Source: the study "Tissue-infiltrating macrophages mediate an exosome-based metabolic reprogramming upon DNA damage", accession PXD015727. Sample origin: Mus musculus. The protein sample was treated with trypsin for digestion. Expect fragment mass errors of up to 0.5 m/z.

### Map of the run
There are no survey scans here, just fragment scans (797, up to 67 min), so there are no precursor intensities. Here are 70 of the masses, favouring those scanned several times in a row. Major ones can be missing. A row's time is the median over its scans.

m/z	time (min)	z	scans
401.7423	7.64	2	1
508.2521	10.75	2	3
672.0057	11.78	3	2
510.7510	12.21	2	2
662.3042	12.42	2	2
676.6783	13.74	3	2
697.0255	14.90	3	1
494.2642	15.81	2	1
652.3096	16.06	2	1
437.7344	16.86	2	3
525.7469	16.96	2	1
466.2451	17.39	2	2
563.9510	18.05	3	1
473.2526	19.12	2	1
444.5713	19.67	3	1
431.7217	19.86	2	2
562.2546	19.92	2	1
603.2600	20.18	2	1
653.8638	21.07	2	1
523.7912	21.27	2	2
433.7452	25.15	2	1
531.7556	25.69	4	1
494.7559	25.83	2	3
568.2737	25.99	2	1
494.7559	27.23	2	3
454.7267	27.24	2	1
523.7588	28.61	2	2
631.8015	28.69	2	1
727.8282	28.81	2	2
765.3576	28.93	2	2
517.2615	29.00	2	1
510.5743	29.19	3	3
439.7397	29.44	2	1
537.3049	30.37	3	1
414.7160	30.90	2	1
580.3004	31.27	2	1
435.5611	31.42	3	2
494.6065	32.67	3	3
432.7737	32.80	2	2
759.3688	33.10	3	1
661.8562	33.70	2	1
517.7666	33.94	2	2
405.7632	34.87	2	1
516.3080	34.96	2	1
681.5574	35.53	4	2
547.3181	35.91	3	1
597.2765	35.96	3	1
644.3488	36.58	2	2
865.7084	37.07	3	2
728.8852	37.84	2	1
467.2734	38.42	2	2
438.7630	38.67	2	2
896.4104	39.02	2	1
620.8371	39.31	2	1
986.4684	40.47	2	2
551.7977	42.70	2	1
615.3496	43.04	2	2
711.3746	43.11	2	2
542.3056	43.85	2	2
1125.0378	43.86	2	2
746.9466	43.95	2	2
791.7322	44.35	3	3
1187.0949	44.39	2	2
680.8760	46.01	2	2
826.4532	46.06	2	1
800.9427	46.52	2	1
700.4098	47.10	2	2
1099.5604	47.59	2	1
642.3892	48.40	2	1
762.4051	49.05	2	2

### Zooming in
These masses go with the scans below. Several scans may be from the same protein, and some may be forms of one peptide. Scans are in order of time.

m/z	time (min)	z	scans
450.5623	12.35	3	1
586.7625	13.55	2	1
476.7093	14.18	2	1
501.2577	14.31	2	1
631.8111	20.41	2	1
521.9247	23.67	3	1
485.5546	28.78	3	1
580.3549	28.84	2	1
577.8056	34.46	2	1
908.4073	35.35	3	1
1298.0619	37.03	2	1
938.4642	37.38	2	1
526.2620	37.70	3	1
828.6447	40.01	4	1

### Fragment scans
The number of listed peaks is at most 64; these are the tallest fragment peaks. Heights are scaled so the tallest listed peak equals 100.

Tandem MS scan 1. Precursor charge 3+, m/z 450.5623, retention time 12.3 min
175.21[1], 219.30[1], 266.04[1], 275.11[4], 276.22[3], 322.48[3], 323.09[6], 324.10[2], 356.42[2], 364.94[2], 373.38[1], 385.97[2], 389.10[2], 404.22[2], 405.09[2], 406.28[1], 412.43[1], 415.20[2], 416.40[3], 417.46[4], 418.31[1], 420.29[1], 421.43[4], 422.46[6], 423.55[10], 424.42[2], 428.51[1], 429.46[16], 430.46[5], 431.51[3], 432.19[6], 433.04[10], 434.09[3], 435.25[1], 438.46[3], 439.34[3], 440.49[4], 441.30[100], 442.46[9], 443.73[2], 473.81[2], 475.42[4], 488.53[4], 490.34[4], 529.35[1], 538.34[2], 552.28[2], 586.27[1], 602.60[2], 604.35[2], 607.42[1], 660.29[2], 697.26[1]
Possible sequences:
1. M[Oxidation]VKDQQEAEKK (99%)
Marked peaks: 475.42 y4, 604.35 y5, 488.53 y8^2, 552.28 y9^2, 490.34 b4, 438.46 b7^2, 473.81 b8^2, 429.46 b7-18^2

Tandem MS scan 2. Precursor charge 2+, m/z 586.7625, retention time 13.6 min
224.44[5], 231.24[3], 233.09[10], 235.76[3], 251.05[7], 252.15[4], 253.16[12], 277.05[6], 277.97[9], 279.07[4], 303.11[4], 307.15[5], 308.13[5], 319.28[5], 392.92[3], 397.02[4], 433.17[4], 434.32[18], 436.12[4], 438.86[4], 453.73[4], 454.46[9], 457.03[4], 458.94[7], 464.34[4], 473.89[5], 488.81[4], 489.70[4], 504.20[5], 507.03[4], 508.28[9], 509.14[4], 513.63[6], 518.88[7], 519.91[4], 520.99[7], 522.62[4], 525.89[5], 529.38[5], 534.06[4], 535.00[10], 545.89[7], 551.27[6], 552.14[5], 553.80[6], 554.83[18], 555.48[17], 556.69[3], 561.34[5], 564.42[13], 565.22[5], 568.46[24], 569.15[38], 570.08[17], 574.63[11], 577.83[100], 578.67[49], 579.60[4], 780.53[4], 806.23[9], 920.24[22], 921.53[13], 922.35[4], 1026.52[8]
Possible sequences:
1. DHNSNTEVEK (98%)
Marked peaks: 504.20 y4, 806.23 y7, 920.24 y8, 253.16 b2, 454.46 b4, 568.46 b5, 1026.52 b9, 436.12 b4-18, 551.27 b5-17, 577.83 p-18^2

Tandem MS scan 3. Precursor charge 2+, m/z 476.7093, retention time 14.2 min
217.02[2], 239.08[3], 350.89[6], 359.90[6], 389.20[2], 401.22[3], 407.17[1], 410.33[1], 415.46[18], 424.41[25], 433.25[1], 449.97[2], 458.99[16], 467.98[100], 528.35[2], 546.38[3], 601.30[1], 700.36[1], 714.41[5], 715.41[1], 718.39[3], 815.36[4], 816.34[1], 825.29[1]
Possible sequences:
1. HTLGHGDES (99%)
Marked peaks: 714.41 y7, 815.36 y8, 239.08 b2, 546.38 b5, 718.39 b7, 359.90 b7^2, 424.41 b8^2, 389.20 y4-18, 528.35 b5-18, 700.36 b7-18, 415.46 b8-18^2, 467.98 p-18^2, 715.41 y7 iso1, 816.34 y8 iso1

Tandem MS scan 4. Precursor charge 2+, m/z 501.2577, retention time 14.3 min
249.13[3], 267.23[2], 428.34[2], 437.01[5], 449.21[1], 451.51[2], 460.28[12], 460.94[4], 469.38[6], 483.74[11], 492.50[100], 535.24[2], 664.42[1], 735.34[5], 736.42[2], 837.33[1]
Possible sequences:
1. EHAEKLM[Oxidation]K (99%)
Marked peaks: 735.34 y6, 437.01 y7^2, 249.13 b2-18, 449.21 b4-18, 492.50 p-18^2, 736.42 y6 iso1

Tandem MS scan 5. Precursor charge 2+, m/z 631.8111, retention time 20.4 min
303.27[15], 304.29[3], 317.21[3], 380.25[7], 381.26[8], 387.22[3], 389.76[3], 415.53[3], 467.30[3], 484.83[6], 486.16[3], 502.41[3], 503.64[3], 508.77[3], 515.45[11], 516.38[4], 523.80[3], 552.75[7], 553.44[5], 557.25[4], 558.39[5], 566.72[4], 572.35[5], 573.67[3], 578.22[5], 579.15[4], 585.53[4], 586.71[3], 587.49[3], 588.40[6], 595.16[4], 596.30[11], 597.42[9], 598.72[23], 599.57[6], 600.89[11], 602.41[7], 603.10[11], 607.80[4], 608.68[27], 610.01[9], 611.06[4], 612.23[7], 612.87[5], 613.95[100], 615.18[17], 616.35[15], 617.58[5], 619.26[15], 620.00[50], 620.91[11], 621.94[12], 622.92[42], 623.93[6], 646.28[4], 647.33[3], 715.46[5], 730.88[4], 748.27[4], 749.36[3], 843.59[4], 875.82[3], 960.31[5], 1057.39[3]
Possible sequences:
1. SATC[Carbamidomethyl]QVTPDRK (99%)
Marked peaks: 303.27 y2, 515.45 y4, 715.46 y6, 843.59 y7, 748.27 b7, 960.31 b9, 619.26 a6, 622.92 p-18^2, 516.38 y4 iso1

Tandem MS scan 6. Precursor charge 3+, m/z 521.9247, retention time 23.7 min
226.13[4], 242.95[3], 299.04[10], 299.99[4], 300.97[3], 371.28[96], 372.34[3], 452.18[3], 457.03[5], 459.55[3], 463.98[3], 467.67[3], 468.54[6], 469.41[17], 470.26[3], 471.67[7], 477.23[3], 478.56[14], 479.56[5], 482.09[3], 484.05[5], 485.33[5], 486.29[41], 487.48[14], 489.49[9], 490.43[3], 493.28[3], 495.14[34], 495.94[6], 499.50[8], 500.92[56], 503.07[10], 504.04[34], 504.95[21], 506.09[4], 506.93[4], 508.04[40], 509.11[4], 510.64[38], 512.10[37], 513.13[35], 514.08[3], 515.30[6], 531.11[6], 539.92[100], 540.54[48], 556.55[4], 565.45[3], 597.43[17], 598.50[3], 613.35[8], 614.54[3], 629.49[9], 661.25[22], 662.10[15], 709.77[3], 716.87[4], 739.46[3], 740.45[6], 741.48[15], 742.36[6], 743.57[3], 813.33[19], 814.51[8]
Possible sequences:
1. NQKDPGVLDRM[Oxidation]M[Oxidation]K (85%)
Marked peaks: 539.92 y9^2, 661.25 y11^2, 371.28 b3, 486.29 b4, 739.46 b7, 597.43 y4 or y10^2, 372.34 b3 iso1, 487.48 b4 iso1

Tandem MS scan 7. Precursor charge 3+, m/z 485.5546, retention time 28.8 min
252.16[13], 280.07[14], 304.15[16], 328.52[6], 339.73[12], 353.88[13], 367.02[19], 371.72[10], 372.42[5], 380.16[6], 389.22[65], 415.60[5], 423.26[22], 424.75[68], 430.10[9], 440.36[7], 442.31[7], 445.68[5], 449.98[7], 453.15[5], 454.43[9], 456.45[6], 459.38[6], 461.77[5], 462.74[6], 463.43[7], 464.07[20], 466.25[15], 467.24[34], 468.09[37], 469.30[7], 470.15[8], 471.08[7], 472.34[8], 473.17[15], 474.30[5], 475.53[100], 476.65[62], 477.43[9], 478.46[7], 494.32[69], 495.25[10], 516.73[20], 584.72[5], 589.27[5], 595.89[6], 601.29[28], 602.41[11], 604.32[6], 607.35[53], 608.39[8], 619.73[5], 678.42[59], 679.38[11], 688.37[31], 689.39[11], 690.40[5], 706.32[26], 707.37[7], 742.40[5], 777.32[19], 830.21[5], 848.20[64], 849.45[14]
Possible sequences:
1. TQEAM[Oxidation]EAALAM[Oxidation]EK (99%)
Marked peaks: 423.26 y3, 494.32 y4, 607.35 y5, 678.42 y6, 339.73 y6^2, 430.10 b4, 706.32 b6, 353.88 b6^2, 777.32 b7, 389.22 b7^2, 424.75 b8^2, 516.73 b10^2, 472.34 b9-18^2, 495.25 y4 iso1, 608.39 y5 iso1, 679.38 y6 iso1, 707.37 b6 iso1

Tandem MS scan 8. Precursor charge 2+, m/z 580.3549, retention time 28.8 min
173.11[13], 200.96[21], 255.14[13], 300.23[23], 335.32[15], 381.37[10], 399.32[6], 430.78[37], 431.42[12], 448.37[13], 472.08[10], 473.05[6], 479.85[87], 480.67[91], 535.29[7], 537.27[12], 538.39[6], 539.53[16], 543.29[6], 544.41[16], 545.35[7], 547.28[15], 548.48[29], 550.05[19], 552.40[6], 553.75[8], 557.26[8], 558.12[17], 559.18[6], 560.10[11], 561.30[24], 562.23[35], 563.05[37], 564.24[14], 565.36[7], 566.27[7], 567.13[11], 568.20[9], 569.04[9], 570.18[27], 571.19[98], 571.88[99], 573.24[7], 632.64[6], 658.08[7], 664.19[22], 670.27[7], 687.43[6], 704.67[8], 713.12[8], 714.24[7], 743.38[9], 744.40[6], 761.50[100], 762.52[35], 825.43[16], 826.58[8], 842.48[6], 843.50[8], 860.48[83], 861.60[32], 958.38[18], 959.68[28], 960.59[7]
Possible sequences:
1. SLVVGQKISTK (99%)
Marked peaks: 335.32 y3, 448.37 y4, 704.67 y6, 761.50 y7, 860.48 y8, 430.78 y8^2, 959.68 y9, 480.67 y9^2, 200.96 b2, 300.23 b3, 399.32 b4, 825.43 b8, 687.43 y6-17, 743.38 y7-18, 842.48 y8-18, 843.50 y8-17, 173.11 a2, 381.37 b4-18 or y7^2, 571.19 p-18^2, 762.52 y7 iso1, 826.58 b8 iso1, 861.60 y8 iso1, 960.59 y9 iso1

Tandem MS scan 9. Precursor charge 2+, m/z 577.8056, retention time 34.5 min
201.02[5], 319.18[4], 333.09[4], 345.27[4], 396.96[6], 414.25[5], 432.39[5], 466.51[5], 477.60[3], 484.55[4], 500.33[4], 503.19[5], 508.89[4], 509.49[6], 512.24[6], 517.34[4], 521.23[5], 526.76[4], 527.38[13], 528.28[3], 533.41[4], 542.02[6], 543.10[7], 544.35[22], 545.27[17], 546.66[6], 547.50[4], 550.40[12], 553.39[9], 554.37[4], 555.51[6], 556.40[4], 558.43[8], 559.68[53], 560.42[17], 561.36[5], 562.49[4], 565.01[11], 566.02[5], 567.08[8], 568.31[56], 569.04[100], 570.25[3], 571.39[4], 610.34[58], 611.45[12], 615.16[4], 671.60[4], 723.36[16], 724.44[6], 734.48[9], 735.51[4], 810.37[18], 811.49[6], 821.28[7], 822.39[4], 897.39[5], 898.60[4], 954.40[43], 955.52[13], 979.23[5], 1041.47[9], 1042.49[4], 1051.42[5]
Possible sequences:
1. LSGSSLGSFTAK (99%)
Marked peaks: 319.18 y3, 553.39 y5, 610.34 y6, 723.36 y7, 810.37 y8, 897.39 y9, 954.40 y10, 1041.47 y11, 521.23 y11^2, 345.27 b4, 545.27 b6, 414.25 b5-18, 527.38 b6-18, 569.04 p-18^2, 528.28 b6-18 iso1, 611.45 y6 iso1, 724.44 y7 iso1, 811.49 y8 iso1, 955.52 y10 iso1, 1042.49 y11 iso1

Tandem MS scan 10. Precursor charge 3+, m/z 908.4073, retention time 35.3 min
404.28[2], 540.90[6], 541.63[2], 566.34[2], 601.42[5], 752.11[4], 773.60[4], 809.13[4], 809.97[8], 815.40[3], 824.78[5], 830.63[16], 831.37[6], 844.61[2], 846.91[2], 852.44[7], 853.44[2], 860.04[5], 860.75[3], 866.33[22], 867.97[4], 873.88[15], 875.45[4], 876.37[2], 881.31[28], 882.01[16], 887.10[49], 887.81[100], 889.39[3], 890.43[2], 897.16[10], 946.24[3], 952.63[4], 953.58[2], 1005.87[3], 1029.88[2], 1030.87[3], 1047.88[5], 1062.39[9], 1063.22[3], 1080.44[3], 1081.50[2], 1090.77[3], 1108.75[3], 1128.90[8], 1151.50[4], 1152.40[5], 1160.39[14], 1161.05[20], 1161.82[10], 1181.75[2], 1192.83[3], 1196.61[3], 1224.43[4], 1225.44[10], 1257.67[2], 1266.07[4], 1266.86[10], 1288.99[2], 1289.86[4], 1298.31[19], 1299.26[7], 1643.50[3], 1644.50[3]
Possible sequences:
1. KM[Oxidation]GAPEAGM[Oxidation]AEYLFDKHTLGHGDES (90%)
Marked peaks: 815.40 y8, 1080.44 y10, 809.97 y14^2, 1160.39 y21^2, 1298.31 y24^2, 404.28 b4, 1090.77 b20^2, 830.63 b23^3, 1062.39 b19^2 or y10-18, 1081.50 y10 iso1

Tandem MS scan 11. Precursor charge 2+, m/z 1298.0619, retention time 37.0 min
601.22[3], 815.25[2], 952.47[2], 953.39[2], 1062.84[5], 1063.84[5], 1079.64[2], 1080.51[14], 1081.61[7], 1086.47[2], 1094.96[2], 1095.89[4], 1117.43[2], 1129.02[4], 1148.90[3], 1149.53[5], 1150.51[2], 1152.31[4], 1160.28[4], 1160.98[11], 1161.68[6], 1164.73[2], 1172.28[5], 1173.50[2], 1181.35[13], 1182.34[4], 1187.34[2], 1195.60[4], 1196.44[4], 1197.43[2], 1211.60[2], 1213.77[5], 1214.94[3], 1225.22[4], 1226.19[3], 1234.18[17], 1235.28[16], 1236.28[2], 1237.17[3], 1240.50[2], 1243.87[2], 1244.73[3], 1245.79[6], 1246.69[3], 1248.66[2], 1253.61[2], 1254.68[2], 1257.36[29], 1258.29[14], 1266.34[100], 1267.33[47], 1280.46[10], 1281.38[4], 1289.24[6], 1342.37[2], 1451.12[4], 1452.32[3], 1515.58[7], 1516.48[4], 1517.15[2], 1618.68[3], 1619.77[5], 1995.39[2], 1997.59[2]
Possible sequences:
1. M[Oxidation]GAPEAGM[Oxidation]AEYLFDKHTLGHGDES (99%)
Marked peaks: 601.22 y6, 952.47 y9, 1080.51 y10, 1195.60 y11, 1618.68 y14, 1160.98 y21^2, 1253.61 b12, 1515.58 b14, 1181.35 b22^2, 1289.24 p-18^2, 1081.61 y10 iso1, 1254.68 b12 iso1, 1516.48 b14 iso1

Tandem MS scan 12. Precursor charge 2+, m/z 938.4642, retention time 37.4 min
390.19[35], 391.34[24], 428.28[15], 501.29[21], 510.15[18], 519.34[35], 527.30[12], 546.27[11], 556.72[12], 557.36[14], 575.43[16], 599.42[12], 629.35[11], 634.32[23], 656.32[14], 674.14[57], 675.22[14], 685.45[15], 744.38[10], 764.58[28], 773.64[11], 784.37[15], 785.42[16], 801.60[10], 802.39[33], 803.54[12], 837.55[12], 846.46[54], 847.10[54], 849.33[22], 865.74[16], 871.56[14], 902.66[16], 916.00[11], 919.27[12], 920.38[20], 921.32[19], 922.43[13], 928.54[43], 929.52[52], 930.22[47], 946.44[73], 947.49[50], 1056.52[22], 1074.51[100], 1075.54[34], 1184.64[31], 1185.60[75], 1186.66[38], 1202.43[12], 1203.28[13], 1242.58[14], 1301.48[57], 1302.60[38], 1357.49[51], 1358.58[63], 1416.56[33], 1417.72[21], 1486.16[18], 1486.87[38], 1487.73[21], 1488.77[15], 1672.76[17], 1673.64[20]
Possible sequences:
1. ALFQDVQKPSQDEWGK (99%)
Marked peaks: 390.19 y3, 519.34 y4, 634.32 y5, 849.33 y7, 946.44 y8, 1074.51 y9, 1202.43 y10, 1301.48 y11, 1416.56 y12, 846.46 y14^2, 575.43 b5, 674.14 b6, 802.39 b7, 1242.58 b11, 1357.49 b12, 1486.87 b13, 1672.76 b14, 501.29 y4-18, 1056.52 y9-18, 557.36 b5-18, 656.32 b6-18, 784.37 b7-18, 785.42 b7-17, 929.52 p-18^2, 675.22 b6 iso1, 803.54 b7 iso1, 947.49 y8 iso1, 1075.54 y9 iso1, 1302.60 y11 iso1, 1417.72 y12 iso1, 1487.73 b13 iso1

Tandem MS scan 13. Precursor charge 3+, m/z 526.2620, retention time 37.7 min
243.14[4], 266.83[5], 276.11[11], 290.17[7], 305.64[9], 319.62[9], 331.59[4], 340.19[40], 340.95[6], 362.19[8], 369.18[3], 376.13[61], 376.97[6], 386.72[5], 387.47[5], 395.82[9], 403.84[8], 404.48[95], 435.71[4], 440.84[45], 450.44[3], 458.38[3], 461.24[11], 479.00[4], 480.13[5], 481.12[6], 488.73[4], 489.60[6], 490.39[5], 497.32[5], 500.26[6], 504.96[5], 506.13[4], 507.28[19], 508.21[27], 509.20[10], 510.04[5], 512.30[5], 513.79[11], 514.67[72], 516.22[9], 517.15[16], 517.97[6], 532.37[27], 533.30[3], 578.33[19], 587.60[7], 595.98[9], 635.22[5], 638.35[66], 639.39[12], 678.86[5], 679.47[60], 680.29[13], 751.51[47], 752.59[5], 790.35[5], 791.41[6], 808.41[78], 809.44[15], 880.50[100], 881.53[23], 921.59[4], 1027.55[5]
Possible sequences:
1. EGAERLLEFQNDR (99%)
Marked peaks: 290.17 y2, 404.48 y3, 532.37 y4, 679.47 y5, 340.19 y5^2, 808.41 y6, 921.59 y7, 461.24 y7^2, 595.98 y9^2, 395.82 y6-18^2, 369.18 b4-18, 578.33 b10-18^2, 440.84 y10^3 or b8-18^2, 533.30 y4 iso1, 680.29 y5 iso1, 809.44 y6 iso1

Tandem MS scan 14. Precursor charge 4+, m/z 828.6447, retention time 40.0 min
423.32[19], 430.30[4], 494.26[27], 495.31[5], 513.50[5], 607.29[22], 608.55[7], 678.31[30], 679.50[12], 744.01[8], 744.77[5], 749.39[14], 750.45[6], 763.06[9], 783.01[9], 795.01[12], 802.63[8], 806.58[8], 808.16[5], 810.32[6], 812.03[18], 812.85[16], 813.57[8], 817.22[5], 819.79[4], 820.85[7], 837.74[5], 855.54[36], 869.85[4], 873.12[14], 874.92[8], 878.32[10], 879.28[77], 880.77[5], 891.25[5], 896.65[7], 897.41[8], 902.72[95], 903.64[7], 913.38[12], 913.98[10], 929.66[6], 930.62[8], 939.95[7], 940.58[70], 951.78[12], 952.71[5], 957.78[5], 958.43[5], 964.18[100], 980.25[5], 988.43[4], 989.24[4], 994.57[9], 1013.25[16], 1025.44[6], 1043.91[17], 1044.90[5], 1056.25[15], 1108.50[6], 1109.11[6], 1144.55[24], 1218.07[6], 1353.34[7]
Relative to scan 7, this peptide measures about 1856.91 Da heavier. Recurring here: that scan's y3, y4, y5 and y6. Shifted by that mass, divided by the ion's charge: scan 7's b8^2 to 1353.34 (b24^2 here).
Possible sequences:
1. ALFQDVQKPSQDEWGKTQEAM[Oxidation]EAALAM[Oxidation]EK (99%)
Marked peaks: 423.32 y3, 494.26 y4, 607.29 y5, 678.31 y6, 749.39 y7, 878.32 y8, 1025.44 y9, 795.01 y21^3, 951.78 y25^3, 930.62 b8, 744.01 b13^2, 929.66 b16^2, 1043.91 b18^2, 1108.50 b19^2, 1144.55 b20^2, 855.54 b22^3, 1353.34 b24^2, 902.72 b24^3, 940.58 b25^3, 964.18 b26^3, 783.01 y14-18^2, 495.31 y4 iso1, 750.45 y7 iso1

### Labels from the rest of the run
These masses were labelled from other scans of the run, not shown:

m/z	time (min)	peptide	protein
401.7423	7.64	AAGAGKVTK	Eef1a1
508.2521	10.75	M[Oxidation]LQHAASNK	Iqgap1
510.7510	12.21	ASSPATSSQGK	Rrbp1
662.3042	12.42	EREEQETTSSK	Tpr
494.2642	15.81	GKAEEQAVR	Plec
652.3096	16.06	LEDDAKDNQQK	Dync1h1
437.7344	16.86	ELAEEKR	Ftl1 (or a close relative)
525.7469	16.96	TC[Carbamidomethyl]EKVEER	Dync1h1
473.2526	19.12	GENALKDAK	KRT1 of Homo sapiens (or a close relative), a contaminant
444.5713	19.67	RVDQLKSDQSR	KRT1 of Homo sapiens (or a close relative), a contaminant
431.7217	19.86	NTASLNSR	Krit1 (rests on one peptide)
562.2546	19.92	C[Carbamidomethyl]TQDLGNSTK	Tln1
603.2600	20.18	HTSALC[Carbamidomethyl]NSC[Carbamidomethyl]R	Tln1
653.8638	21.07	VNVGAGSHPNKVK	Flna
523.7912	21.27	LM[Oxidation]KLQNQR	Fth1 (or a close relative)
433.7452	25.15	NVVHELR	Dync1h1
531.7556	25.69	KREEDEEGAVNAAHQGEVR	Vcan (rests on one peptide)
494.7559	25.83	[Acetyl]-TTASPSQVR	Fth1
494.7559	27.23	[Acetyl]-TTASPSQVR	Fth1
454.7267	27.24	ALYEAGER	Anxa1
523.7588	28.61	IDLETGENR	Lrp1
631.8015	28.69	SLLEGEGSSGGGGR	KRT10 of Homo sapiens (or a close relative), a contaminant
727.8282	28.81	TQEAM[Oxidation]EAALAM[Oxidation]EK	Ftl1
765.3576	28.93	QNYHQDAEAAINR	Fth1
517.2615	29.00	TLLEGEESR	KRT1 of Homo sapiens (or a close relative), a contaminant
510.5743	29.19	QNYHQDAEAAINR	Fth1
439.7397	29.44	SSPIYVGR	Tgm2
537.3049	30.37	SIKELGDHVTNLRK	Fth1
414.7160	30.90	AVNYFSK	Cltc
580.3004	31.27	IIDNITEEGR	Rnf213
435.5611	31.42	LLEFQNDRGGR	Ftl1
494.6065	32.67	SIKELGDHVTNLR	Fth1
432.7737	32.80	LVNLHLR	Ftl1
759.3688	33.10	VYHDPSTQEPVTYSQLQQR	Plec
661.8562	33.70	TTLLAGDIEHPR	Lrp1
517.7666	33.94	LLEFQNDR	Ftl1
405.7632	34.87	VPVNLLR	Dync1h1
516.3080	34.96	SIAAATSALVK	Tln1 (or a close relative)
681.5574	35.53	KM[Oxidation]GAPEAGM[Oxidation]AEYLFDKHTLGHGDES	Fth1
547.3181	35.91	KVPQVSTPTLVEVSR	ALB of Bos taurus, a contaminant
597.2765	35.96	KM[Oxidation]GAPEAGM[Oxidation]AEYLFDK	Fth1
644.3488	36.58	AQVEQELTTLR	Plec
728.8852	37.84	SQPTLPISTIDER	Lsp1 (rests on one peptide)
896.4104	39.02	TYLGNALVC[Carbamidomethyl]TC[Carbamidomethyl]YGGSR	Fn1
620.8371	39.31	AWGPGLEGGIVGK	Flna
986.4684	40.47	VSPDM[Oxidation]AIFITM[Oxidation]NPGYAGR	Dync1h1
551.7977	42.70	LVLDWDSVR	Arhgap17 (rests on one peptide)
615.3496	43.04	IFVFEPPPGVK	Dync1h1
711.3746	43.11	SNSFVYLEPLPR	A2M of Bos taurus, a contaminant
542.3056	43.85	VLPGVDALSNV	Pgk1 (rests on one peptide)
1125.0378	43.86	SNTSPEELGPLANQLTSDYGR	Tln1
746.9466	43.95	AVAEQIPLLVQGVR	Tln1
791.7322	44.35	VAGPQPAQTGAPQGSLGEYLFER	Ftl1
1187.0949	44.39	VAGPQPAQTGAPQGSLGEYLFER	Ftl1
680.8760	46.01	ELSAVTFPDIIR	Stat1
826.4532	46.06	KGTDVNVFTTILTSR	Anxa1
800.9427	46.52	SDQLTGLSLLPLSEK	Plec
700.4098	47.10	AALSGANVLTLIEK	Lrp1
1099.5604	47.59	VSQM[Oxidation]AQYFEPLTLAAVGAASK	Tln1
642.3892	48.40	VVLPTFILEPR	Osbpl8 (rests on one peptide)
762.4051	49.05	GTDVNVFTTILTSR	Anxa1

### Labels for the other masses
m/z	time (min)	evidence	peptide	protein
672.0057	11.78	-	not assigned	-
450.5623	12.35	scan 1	M[Oxidation]VKDQQEAEKK	Dync1h1
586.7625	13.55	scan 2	DHNSNTEVEK	Rnf213
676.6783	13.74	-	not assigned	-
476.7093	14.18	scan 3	HTLGHGDES	Fth1
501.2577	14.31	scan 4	EHAEKLM[Oxidation]K	Fth1 (or a close relative)
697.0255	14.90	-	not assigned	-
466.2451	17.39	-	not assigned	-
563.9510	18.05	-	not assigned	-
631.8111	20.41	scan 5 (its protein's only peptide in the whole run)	SATC[Carbamidomethyl]QVTPDRK	Stab1 (rests on one peptide)
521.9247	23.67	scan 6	NQKDPGVLDRM[Oxidation]M[Oxidation]K	S100a11
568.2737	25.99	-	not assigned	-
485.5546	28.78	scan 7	TQEAM[Oxidation]EAALAM[Oxidation]EK	Ftl1
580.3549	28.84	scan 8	SLVVGQKISTK	Tgm2
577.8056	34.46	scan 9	LSGSSLGSFTAK	Rnf213
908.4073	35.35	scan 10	KM[Oxidation]GAPEAGM[Oxidation]AEYLFDKHTLGHGDES	Fth1
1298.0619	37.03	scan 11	M[Oxidation]GAPEAGM[Oxidation]AEYLFDKHTLGHGDES	Fth1
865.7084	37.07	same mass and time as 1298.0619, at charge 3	M[Oxidation]GAPEAGM[Oxidation]AEYLFDKHTLGHGDES	Fth1
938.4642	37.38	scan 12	ALFQDVQKPSQDEWGK	Ftl1
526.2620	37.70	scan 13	EGAERLLEFQNDR	Ftl1
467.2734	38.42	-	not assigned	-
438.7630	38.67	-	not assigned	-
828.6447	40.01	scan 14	ALFQDVQKPSQDEWGKTQEAM[Oxidation]EAALAM[Oxidation]EK	Ftl1

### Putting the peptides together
- Scans 2 and 9: 2 peptides of E3 ubiquitin-protein ligase RNF213 (Rnf213, E9Q555). These scans cover residues 1563-1572 and 3229-3240 of its 5148 residues.
- Scans 3, 4, 10 and 11: 4 peptides of Ferritin heavy chain (Fth1, P09528). These scans cover residues 65-72 and 158-182 of its 182 residues. 1 of the peptides could also come from a close relative.
- Scans 7, 12, 13 and 14: 4 peptides of Ferritin light chain 1 (Ftl1, P29391). These scans cover residues 61-73 and 77-105 of its 183 residues.